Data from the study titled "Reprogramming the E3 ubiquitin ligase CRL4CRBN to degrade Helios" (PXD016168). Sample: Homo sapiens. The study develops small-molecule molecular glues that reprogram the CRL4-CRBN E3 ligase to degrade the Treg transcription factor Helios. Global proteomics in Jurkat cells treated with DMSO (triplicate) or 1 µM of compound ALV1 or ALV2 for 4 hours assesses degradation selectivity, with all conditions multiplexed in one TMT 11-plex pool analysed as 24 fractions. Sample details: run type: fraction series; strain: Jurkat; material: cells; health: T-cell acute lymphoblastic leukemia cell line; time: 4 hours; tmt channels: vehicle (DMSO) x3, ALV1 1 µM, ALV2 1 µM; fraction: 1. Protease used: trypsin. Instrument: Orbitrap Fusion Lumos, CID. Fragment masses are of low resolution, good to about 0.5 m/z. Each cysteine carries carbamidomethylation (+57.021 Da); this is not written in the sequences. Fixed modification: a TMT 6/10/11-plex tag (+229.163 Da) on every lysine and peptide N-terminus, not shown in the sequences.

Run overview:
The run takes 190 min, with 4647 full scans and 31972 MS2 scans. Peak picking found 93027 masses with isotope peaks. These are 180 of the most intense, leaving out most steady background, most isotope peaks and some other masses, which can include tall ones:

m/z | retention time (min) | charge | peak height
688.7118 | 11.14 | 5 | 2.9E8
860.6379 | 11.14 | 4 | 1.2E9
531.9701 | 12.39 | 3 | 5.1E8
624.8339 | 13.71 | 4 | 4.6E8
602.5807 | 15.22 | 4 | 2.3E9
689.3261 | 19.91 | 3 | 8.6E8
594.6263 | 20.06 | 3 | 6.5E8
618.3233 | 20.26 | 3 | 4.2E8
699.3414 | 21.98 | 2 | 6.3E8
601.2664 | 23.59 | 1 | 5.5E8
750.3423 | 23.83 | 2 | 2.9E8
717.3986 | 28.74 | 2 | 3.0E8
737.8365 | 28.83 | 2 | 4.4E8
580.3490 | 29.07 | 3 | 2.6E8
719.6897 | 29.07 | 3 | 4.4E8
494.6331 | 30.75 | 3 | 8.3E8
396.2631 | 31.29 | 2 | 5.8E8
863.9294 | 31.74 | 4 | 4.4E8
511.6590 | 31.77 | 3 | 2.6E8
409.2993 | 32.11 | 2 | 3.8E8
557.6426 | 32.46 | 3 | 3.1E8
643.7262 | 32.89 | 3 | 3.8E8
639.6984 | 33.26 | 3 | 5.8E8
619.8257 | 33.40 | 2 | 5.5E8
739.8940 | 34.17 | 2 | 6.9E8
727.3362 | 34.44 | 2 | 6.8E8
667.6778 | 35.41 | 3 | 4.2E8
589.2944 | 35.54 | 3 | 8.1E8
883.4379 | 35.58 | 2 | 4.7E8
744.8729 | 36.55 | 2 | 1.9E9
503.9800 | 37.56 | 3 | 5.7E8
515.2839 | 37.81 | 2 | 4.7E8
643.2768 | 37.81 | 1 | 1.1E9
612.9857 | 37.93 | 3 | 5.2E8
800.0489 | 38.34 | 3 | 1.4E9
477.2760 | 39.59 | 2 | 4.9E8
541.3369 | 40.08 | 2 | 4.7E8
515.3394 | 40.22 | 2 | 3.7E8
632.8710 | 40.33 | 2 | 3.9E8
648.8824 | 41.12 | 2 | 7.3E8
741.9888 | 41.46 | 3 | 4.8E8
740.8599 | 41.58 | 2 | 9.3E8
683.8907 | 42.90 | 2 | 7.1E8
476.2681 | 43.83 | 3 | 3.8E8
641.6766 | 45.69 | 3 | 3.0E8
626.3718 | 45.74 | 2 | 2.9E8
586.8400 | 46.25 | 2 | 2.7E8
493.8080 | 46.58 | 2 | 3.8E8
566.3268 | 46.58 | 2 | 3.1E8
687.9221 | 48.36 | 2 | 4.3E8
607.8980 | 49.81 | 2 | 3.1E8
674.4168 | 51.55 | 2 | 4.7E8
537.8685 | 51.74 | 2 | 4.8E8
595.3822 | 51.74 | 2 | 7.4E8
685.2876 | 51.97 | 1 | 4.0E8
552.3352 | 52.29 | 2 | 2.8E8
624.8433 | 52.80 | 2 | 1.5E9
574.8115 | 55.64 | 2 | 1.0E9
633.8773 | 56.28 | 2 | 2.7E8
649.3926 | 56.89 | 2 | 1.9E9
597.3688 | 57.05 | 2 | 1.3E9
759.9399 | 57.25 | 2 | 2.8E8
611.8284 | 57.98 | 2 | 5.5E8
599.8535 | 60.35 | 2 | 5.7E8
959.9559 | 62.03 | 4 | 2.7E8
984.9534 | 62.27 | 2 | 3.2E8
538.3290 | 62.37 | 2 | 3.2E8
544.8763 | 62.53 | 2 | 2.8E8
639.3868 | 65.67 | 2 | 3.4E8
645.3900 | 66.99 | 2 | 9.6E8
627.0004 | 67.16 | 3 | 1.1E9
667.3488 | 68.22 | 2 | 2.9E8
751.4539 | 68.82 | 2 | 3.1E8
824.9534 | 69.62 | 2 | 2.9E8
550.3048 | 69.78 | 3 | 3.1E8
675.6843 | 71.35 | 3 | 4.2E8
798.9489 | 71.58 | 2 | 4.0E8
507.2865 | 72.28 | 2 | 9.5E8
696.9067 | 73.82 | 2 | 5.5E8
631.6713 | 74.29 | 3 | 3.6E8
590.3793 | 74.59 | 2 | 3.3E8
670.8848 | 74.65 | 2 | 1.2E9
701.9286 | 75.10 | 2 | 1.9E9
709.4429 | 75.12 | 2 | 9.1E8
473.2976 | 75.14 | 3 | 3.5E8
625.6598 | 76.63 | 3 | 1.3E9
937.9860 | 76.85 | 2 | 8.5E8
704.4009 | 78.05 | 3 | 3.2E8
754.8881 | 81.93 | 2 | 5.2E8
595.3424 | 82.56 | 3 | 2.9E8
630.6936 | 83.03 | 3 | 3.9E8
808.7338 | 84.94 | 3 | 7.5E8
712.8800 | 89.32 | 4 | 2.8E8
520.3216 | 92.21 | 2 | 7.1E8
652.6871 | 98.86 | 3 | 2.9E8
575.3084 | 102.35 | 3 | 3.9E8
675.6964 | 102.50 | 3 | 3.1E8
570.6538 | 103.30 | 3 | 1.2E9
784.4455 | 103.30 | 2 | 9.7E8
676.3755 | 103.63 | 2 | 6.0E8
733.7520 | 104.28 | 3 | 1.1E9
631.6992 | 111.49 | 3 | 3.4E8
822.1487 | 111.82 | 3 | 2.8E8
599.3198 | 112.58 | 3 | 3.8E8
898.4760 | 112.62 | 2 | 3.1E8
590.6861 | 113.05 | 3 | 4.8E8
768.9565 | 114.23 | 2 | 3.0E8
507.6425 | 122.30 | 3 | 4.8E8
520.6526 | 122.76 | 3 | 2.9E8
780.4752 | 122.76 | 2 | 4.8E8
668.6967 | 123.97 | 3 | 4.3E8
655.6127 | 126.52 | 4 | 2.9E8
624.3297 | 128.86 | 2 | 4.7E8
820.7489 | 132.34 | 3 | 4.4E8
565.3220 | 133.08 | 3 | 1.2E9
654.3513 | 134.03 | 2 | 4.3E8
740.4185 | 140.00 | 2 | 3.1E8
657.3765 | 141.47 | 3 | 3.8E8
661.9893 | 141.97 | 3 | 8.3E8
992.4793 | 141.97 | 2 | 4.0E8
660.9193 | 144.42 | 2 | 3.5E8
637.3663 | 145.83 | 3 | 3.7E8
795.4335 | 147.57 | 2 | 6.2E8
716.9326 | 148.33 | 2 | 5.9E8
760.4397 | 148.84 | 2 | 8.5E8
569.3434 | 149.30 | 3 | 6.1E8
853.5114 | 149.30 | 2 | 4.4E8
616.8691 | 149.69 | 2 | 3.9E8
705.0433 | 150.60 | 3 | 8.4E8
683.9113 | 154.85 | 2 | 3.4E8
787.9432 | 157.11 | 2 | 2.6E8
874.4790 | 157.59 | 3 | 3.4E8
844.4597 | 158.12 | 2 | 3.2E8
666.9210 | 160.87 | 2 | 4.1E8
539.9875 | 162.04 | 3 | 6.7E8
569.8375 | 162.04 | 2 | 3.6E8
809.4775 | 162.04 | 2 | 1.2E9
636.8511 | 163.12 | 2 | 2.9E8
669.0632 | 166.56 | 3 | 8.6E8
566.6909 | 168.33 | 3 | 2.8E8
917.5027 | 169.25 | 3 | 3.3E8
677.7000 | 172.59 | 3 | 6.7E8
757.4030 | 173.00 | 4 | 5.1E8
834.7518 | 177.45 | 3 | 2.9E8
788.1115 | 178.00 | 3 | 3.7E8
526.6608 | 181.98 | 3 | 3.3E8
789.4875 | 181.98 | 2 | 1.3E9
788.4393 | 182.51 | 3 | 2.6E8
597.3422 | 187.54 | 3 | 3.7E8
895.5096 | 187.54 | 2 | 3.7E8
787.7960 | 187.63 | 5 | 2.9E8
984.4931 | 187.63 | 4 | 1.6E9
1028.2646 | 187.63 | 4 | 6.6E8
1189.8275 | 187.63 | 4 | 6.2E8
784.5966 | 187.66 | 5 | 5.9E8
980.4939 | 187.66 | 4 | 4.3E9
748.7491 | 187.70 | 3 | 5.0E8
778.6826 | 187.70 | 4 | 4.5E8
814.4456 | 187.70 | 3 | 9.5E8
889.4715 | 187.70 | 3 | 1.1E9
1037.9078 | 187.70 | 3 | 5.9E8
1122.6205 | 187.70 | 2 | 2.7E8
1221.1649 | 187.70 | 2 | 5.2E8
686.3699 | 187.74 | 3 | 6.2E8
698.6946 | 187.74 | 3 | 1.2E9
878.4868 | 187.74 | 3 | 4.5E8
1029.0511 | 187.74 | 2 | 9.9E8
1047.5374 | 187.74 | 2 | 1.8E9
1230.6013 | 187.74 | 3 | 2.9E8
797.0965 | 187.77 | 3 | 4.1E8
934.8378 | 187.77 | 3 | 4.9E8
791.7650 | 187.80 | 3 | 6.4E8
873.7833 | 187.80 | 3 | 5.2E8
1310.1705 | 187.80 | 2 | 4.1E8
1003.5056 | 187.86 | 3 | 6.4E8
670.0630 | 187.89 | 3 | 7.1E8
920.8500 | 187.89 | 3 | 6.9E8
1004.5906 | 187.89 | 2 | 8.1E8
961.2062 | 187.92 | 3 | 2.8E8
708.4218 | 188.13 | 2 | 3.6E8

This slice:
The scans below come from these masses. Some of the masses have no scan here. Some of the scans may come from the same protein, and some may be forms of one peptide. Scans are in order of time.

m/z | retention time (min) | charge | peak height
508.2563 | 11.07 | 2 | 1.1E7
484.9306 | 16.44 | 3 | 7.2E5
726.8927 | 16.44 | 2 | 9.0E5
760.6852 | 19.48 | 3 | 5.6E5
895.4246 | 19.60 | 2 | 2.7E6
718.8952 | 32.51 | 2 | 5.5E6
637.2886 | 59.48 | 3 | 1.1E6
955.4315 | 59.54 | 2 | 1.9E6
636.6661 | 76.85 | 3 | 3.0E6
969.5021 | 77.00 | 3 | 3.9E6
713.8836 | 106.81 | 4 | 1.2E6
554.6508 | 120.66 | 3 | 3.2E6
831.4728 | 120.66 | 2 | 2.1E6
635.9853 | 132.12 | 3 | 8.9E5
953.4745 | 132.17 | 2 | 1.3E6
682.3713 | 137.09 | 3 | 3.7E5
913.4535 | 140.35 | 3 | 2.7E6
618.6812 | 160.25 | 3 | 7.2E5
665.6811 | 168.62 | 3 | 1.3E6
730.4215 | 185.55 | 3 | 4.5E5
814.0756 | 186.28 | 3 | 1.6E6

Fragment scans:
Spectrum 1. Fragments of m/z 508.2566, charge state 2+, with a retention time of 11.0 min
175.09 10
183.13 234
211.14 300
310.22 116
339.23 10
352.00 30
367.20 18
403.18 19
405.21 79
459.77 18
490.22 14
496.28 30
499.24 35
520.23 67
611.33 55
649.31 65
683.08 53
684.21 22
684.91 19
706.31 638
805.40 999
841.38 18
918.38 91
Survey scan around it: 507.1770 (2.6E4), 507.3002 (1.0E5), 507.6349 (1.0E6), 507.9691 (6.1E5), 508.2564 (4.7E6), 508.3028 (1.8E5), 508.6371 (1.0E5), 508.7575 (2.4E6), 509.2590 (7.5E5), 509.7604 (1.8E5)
Possible identities: unidentified

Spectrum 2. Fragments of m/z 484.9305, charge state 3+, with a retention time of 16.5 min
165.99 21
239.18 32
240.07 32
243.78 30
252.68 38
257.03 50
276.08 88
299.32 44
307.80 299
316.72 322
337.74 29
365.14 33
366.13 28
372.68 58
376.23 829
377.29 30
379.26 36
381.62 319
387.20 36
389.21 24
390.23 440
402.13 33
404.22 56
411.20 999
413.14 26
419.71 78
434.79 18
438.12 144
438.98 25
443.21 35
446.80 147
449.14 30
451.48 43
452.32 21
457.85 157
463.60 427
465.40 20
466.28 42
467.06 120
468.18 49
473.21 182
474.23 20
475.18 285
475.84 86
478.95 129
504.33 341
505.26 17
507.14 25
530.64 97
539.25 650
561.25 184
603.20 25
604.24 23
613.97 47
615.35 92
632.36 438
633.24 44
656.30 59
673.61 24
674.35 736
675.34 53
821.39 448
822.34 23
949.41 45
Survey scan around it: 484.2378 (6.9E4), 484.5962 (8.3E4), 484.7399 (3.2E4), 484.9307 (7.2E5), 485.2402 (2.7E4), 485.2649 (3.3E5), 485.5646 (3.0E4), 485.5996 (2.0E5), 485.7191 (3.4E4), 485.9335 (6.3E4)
Possible identities:
1) DSEIM(ox)QQK 0.99
Source protein: Small EDRK-rich factor 2 (SERF2, P84101)
Peak assignments: 411.20: b5++, 376.23: y1, 674.35: b4, 539.25: b7++, 821.39: b5, 390.23: y4++, 632.36: y3, 504.33: y2, 316.72: y3++, 475.18: b6++, 561.25: b3, 446.80: y5++, 478.95: precursor-H2O+++, 615.35: y3-NH3, 656.30: b4-H2O, 404.22: a2, 675.34: b4 isotope, 949.41: b6, 633.24: y3 isotope, 252.68: y2++, 377.29: y1 isotope, 337.74: b4++, 822.34: b5 isotope, 505.26: y2 isotope

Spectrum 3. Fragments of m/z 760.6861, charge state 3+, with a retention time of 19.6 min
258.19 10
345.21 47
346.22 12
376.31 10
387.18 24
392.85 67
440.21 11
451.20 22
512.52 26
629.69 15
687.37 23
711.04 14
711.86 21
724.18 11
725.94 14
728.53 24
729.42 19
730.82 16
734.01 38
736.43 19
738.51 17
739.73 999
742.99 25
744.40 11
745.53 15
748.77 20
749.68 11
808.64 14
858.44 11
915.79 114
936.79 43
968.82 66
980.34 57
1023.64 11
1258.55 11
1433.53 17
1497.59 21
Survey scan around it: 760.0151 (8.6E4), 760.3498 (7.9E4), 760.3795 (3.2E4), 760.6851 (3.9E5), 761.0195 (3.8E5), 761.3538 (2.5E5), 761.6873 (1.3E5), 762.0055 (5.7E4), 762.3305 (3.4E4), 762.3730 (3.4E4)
Possible identities:
1) DPARDPQYAENEVDEM(ox)R 0.90
Source protein: Cytoplasmic dynein 2 light intermediate chain 1 (DYNC2LI1, Q8TCX1)
Peak assignments: 739.73: y12-H2O++, 915.79: b14++, 392.85: b5++, 968.82: y16++, 980.34: b15++, 345.21: b1, 451.20: y3

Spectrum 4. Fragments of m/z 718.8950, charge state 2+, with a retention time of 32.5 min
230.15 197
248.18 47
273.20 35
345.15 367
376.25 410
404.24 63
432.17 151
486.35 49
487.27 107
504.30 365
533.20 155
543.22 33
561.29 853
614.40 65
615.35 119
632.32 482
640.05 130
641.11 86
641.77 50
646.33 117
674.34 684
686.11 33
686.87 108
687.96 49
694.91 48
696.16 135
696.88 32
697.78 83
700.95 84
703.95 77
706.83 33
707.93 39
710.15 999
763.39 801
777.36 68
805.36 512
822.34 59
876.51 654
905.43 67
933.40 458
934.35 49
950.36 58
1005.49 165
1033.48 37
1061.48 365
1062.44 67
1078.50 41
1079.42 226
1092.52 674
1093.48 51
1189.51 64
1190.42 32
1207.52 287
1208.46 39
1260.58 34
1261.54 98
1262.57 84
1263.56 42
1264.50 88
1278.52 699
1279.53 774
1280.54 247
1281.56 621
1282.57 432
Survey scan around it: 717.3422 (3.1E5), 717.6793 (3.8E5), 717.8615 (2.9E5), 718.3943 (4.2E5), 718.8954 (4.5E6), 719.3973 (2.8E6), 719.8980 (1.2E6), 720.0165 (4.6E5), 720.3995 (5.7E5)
Against scan 2, this peptide measures about 15.99 Da lighter. Shared peaks include that scan's b3, b4, y1, y2 and y3. Moved by the same mass: that scan's b5 to 805.36, b6 to 933.40.
Possible identities:
1) DSEIMQQK 0.99
Source protein: Small EDRK-rich factor 2 (SERF2, P84101)
Peak assignments: 710.15: precursor-H2O++, 561.29: b3, 763.39: y4, 674.34: b4, 1092.52: y7, 876.51: y5, 805.36: b5, 632.32: y3, 933.40: b6, 376.25: y1, 345.15: b1, 504.30: y2, 1061.48: b7, 1005.49: y6, 533.20: a3, 432.17: b2, 615.35: y3-NH3, 646.33: a4, 487.27: y2-NH3, 777.36: a5, 905.43: a6, 1062.44: b7 isotope, 614.40: y3-H2O, 404.24: a2, 1093.48: y7 isotope, 486.35: y2-H2O, 934.35: b6 isotope, 1033.48: a7, 543.22: b3-H2O

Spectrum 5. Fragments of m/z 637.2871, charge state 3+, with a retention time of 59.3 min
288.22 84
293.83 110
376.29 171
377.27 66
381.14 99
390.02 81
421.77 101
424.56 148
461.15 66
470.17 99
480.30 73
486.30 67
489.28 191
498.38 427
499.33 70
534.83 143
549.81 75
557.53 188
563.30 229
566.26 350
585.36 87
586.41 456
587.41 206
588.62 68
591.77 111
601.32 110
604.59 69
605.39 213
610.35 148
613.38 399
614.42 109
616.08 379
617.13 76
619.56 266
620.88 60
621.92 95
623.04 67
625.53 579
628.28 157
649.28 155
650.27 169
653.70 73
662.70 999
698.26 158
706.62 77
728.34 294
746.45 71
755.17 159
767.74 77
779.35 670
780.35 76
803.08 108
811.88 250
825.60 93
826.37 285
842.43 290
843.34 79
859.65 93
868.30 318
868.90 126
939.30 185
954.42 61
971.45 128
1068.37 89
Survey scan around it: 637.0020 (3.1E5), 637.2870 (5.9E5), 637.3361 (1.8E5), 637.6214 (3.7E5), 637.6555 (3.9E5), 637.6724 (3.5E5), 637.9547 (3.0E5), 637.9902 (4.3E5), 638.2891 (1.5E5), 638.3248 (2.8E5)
Possible identities:
1) SDMSECENDDPLLR 0.99
Source protein: Kinesin-like protein KIF14 (KIF14, Q15058)
Peak assignments: 779.35: b5, 498.38: y4, 613.38: y5, 566.26: y9++, 868.30: b13++, 728.34: y6, 842.43: y7, 811.88: b12++, 563.30: b3, 939.30: b6, 650.27: b4, 649.28: b9++, 534.83: b7++, 971.45: y8, 591.77: b8++, 614.42: y5 isotope, 421.77: y7++, 621.92: y10-H2O++, 1068.37: b7, 288.22: y2, 843.34: y7 isotope, 780.35: b5 isotope, 480.30: y4-H2O, 746.45: b11-H2O++, 499.33: y4 isotope, 486.30: y8++, 954.42: y8-NH3

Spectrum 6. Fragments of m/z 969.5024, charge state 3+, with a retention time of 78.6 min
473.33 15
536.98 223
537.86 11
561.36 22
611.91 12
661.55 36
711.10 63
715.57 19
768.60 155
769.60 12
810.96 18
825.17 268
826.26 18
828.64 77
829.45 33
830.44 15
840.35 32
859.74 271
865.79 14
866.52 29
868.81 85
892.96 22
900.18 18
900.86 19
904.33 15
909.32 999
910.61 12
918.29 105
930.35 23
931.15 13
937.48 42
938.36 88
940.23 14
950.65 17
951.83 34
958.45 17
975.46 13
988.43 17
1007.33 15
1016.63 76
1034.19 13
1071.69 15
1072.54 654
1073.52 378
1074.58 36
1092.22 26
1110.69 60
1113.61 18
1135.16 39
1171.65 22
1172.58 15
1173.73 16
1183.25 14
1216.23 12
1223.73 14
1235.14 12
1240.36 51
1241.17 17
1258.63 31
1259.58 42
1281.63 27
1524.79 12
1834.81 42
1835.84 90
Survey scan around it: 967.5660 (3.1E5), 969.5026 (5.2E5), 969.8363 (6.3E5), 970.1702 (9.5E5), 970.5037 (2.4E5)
Possible identities:
1) AAHDESPGNNVVDISVPPTTDGQK 0.99
Source protein: Ras-related protein Rab-11B (RAB11B, Q15907)
Peak assignments: 1072.54: y8, 1073.52: y8 isotope, 859.74: b15-H2O++ or b15-NH3++, 825.17: b14++, 536.98: y8++, 768.60: b13++, 918.29: b16++, 868.81: b15++, 711.10: b12++, 937.48: b7, 1834.81: b16, 661.55: b11++, 840.35: b6, 1258.63: y10, 561.36: y3, 1171.65: y9, 1172.58: y9 isotope

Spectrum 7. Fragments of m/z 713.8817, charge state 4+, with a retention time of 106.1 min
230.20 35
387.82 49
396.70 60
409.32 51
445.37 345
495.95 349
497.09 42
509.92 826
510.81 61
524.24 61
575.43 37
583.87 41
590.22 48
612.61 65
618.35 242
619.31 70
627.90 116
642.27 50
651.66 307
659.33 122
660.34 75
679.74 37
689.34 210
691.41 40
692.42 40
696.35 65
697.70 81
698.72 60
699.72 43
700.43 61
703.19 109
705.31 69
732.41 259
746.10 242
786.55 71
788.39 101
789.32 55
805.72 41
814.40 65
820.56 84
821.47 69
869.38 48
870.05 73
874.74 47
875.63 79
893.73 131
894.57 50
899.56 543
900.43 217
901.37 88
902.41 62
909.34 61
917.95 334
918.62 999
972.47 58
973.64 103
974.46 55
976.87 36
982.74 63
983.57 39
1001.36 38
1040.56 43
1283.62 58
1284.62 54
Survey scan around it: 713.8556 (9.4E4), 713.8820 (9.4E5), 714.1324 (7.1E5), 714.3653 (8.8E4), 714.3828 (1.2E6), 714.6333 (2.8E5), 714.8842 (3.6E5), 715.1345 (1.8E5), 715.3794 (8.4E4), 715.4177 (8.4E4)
Possible identities:
1) CLDRDEPPKPTLALEYTYGR 0.99
Source protein: Cytoplasmic dynein 2 light intermediate chain 1 (DYNC2LI1, Q8TCX1)
Peak assignments: 509.92: b6++, 445.37: b5++, 917.95: y14++, 651.66: b13+++, 732.41: b15+++, 618.35: b3, 746.10: y17+++, 689.34: b14+++, 893.73: b19+++, 659.33: y5, 627.90: b12+++, 973.64: y15-H2O++, 788.39: y6, 820.56: b17+++ or y12++, 619.31: b3 isotope, 982.74: y15++, 1283.62: y11, 972.47: y8, 789.32: y6 isotope, 1284.62: y11 isotope, 387.82: b4++

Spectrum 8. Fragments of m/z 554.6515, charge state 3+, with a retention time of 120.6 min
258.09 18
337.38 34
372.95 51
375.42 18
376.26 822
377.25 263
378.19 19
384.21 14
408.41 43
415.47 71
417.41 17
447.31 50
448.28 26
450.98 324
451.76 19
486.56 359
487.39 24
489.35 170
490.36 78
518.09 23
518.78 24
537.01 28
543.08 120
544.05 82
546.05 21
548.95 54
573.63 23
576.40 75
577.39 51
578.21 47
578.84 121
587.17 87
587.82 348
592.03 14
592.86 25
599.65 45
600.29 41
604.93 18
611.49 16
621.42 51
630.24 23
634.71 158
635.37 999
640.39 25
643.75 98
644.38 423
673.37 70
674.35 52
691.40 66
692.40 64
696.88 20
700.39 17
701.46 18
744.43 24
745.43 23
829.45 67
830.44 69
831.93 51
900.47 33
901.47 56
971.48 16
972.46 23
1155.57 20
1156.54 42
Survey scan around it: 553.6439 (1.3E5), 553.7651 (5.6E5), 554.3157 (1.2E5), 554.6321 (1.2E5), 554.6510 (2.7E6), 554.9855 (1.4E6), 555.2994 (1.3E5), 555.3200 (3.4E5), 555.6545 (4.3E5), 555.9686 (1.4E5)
Possible identities:
1) ELDLEAADSLK 0.99
Source protein: Protein unc-13 homolog B (UNC13B, O14795)
Peak assignments: 376.26: y1, 486.56: b7++, 450.98: b6++, 377.25: y1 isotope, 489.35: y2, 634.71: b10-H2O++, 576.40: y3, 673.37: y4-H2O, 829.45: b5, 691.40: y4, 900.47: b6, 744.43: y5-H2O, 700.39: b4, 971.48: b7

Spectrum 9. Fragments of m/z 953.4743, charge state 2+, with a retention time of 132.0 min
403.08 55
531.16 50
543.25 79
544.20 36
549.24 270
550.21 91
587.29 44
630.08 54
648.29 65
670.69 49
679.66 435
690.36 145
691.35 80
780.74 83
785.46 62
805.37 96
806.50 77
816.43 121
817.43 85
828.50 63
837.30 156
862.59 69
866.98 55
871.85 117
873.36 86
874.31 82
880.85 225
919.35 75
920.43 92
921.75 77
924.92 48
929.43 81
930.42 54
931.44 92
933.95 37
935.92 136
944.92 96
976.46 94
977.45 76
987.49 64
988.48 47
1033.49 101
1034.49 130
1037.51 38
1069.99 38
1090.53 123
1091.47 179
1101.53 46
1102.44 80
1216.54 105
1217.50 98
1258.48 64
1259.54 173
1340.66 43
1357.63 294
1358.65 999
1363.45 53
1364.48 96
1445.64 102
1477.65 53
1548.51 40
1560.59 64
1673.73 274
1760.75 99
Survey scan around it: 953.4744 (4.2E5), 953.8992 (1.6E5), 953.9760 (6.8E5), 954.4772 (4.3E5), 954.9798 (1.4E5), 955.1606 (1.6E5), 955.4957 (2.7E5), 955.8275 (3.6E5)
Possible identities:
1) EALFDGGGGGPAVSDLSQ 0.99
Source protein: Protein cramped-like (CRAMP1, Q96RY5)
Peak assignments: 1357.63: b13, 549.24: y5, 690.36: b4, 1090.53: b10, 816.43: y8, 1216.54: y14, 1033.49: b9, 1217.50: y14 isotope, 805.37: b5, 976.46: b8, 550.21: y5 isotope, 873.36: y9, 691.35: b4 isotope, 543.25: b3, 919.35: b7, 862.59: b6, 648.29: y6, 1258.48: b12, 987.49: y11, 1363.45: y15, 531.16: y5-H2O, 988.48: y11 isotope, 1101.53: y13, 1340.66: b13-NH3, 544.20: b3 isotope

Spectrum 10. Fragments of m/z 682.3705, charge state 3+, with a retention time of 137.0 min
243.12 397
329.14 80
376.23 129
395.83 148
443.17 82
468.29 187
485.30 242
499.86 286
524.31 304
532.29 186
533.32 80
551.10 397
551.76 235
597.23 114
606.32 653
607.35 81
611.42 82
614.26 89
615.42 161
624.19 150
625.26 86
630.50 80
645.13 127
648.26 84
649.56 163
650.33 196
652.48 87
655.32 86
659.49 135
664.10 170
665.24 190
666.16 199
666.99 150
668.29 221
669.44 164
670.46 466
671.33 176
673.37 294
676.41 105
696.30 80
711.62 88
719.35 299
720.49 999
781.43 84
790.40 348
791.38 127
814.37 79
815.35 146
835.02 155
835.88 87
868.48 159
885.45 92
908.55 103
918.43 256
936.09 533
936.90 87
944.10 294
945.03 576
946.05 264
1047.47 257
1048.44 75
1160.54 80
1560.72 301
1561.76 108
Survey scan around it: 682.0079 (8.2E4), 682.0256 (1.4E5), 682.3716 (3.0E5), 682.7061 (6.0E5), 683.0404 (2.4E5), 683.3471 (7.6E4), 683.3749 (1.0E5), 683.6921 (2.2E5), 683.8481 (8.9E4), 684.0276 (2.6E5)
Possible identities:
1) FNDLAQELSIAEPGRR 0.99
Source protein: Protein cramped-like (CRAMP1, Q96RY5)
Peak assignments: 720.49: y13++, 606.32: b3, 936.09: b15++, 243.12: y4++, 790.40: b5, 524.31: b7++, 1560.72: b12, 719.35: b4, 499.86: y9++, 1047.47: b7, 918.43: b6, 485.30: y4, 668.29: y6-NH3, 468.29: y4-NH3, 664.10: y12++, 615.42: b9-H2O++, 835.02: y15++, 624.19: b9++, 395.83: b5++, 791.38: b5 isotope, 597.23: y5-NH3, 1561.76: b12 isotope, 676.41: precursor-H2O+++, 885.45: y8, 614.26: y5, 443.17: y8++ or y12+++, 607.35: b3 isotope, 1160.54: b8, 1048.44: b7 isotope

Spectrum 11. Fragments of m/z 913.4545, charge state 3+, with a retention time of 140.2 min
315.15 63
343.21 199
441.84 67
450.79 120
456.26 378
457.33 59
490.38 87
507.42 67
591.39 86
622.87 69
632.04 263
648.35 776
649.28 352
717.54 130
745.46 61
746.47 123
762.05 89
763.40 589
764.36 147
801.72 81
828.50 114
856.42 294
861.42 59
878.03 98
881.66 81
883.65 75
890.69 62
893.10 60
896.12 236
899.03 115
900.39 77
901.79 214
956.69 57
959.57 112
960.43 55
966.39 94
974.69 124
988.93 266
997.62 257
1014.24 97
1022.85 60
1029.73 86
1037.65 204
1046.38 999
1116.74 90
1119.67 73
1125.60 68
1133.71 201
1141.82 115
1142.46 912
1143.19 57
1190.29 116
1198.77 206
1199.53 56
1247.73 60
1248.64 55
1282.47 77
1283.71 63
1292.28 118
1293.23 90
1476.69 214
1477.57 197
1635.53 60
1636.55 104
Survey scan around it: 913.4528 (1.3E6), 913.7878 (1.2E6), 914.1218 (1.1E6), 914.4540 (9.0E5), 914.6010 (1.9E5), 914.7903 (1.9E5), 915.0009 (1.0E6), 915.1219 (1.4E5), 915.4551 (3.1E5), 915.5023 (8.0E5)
Possible identities:
1) IIPQFMCQGGDFTNHN(deam)GTGGK 0.98
Source protein: Peptidyl-prolyl cis-trans isomerase E (PPIE, Q9UNP9)
Peak assignments: 1046.38: b16++, 1142.46: y19++, 648.35: y5, 763.40: y6, 456.26: b2, 649.28: y5 isotope, 988.93: b15++, 632.04: y10++, 1476.69: b11, 1198.77: y20++, 343.21: b1, 1477.57: b11 isotope, 764.36: y6 isotope, 746.47: y13++, 450.79: y7++, 828.50: b5, 959.57: b6, 490.38: y3, 591.39: y4, 1029.73: y17++, 900.39: y7, 1119.67: b7, 622.87: y10-H2O++, 315.15: a1, 890.69: y15++, 745.46: y6-H2O, 1247.73: b8, 457.33: b2 isotope, 960.43: b6 isotope, 1248.64: b8 isotope

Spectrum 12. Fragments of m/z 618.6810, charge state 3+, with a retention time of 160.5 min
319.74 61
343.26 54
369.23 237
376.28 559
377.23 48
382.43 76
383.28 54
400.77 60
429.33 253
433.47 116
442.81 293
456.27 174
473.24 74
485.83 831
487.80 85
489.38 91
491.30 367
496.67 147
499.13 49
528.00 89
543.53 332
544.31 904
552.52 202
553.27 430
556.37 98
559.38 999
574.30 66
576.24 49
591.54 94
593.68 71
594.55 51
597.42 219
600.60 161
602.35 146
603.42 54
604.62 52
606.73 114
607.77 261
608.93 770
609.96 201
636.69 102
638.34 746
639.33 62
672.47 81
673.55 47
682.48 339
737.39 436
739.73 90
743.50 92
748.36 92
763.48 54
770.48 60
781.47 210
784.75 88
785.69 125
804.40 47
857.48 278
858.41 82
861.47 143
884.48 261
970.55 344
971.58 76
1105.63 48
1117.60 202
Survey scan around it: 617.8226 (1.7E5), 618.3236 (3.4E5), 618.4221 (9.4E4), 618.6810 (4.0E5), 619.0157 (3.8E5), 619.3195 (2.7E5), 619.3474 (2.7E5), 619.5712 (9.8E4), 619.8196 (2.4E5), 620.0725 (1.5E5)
Possible identities:
1) TPMIAGGLFVM(ox)DK 0.99
Source protein: Polypeptide N-acetylgalactosaminyltransferase 2 (GALNT2, Q10471)
Peak assignments: 559.38: b9++ or b3, 485.83: b8++, 608.93: b10++, 638.34: y3, 376.28: y1, 737.39: y4, 491.30: y2, 970.55: b8, 682.48: b11++, 442.81: y5++, 857.48: b7, 884.48: y5, 429.33: b7++, 369.23: y4++, 1117.60: b9, 556.37: y8++, 743.50: b5, 528.00: y7++, 858.41: b7 isotope, 672.47: b4, 971.58: b8 isotope, 473.24: y2-H2O, 319.74: y3++, 400.77: b6++, 377.23: y1 isotope

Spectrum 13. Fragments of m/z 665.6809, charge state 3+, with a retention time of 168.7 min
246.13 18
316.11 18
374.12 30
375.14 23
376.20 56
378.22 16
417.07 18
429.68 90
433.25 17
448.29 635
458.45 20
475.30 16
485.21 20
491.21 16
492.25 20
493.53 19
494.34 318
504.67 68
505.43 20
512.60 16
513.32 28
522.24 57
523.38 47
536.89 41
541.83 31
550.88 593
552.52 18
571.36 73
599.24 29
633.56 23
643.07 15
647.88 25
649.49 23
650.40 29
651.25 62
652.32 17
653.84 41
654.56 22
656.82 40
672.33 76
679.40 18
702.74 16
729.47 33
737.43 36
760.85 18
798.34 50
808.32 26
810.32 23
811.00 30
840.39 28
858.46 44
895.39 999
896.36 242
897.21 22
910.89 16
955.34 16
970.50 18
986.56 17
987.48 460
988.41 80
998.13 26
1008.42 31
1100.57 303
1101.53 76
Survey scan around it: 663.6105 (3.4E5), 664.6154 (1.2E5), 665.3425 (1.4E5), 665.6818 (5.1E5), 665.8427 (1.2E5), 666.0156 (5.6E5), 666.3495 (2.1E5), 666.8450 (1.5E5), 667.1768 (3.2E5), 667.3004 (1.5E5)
Possible identities:
1) EVLTGEEIPFEFEAR 0.99
Source protein: Intermembrane lipid transfer protein VPS13D (VPS13D, Q5THJ4)
Peak assignments: 895.39: y7, 448.29: y7++, 550.88: b8++, 987.48: b7, 494.34: b7++, 1100.57: b8, 896.36: y7 isotope, 429.68: b6++, 988.41: b7 isotope, 1101.53: b8 isotope, 672.33: b4, 571.36: b3, 504.67: y8++, 651.25: y5, 522.24: y4, 798.34: y6, 858.46: b6, 737.43: b11++, 729.47: b5, 1008.42: y8, 541.83: b8-H2O++, 811.00: b12++, 840.39: b6-H2O, 652.32: y5 isotope

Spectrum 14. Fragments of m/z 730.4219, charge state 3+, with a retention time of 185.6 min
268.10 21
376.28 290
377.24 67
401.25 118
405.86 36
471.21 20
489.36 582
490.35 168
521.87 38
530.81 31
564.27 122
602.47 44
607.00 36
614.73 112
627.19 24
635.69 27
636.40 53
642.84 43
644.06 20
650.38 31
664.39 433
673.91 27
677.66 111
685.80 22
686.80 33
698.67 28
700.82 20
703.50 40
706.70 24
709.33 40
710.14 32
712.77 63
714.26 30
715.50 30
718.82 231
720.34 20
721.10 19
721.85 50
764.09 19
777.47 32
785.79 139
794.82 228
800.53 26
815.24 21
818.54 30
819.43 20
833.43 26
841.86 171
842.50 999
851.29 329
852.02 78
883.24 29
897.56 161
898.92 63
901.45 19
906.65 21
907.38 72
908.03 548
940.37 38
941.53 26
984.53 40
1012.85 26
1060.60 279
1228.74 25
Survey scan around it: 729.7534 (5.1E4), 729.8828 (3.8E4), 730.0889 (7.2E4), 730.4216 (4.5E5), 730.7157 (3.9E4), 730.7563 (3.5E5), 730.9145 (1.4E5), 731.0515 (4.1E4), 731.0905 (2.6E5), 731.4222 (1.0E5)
Possible identities:
1) YALSLYTQTTDTLIK 0.99
Source protein: Protein unc-13 homolog B (UNC13B, O14795)
Peak assignments: 489.36: y2, 664.39: b4, 851.29: b13++, 376.28: y1, 794.82: b12++, 841.86: b13-H2O++, 490.35: y2 isotope, 677.66: b10-H2O++, 377.24: y1 isotope, 602.47: y3, 703.50: y4, 777.47: b5, 818.54: y5, 800.53: y5-H2O, 819.43: y5 isotope

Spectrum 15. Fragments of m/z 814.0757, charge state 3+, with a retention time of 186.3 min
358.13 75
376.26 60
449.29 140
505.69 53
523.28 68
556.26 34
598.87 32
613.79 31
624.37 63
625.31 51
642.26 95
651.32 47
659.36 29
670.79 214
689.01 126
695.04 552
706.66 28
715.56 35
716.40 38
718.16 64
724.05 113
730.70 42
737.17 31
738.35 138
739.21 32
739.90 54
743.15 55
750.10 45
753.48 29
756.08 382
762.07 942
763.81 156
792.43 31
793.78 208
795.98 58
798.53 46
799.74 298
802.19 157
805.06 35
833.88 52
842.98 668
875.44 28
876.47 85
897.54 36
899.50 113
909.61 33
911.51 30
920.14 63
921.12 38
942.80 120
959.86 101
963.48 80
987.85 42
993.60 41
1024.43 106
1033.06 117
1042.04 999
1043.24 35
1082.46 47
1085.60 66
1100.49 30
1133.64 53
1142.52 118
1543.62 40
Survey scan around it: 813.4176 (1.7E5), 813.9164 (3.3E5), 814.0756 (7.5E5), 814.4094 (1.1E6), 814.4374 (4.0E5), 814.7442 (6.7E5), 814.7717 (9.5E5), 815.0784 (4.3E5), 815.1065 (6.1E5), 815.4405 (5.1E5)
Possible identities: unidentified

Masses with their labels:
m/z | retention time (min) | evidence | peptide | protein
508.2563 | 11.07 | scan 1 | no label | -
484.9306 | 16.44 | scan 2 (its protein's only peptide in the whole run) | DSEIM(ox)QQK | SERF2 (rests on one peptide)
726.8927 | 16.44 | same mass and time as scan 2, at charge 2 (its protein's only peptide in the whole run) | DSEIM(ox)QQK | SERF2 (rests on one peptide)
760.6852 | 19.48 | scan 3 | DPARDPQYAENEVDEM(ox)R | DYNC2LI1
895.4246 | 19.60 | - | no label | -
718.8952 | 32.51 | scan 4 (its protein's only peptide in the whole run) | DSEIMQQK | SERF2 (rests on one peptide)
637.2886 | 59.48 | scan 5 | SDMSECENDDPLLR | KIF14
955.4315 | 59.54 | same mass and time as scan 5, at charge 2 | SDMSECENDDPLLR | KIF14
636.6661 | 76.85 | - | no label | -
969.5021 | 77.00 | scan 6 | AAHDESPGNNVVDISVPPTTDGQK | RAB11B
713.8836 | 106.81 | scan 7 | CLDRDEPPKPTLALEYTYGR | DYNC2LI1
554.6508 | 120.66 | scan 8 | ELDLEAADSLK | UNC13B
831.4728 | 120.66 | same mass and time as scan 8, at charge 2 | ELDLEAADSLK | UNC13B
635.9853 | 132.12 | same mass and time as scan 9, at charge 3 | EALFDGGGGGPAVSDLSQ | CRAMP1
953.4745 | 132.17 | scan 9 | EALFDGGGGGPAVSDLSQ | CRAMP1
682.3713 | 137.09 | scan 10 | FNDLAQELSIAEPGRR | CRAMP1
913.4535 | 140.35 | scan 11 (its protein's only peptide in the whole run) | IIPQFMCQGGDFTNHN(deam)GTGGK | PPIE (rests on one peptide)
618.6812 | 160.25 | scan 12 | TPMIAGGLFVM(ox)DK | GALNT2
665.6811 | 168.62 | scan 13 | EVLTGEEIPFEFEAR | VPS13D
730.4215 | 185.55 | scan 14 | YALSLYTQTTDTLIK | UNC13B
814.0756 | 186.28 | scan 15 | no label | -

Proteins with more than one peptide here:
- Scans 3 and 7: 2 peptides of Cytoplasmic dynein 2 light intermediate chain 1 (DYNC2LI1, Q8TCX1). These scans cover residues 51-70 and 310-326 of its 351 residues.
- Scans 8 and 14: 2 peptides of Protein unc-13 homolog B (UNC13B, O14795). These scans cover residues 1195-1205 and 1389-1403 of its 1591 residues.
- Scans 9 and 10: 2 peptides of Protein cramped-like (CRAMP1, Q96RY5). These scans cover residues 1236-1269 of its 1269 residues.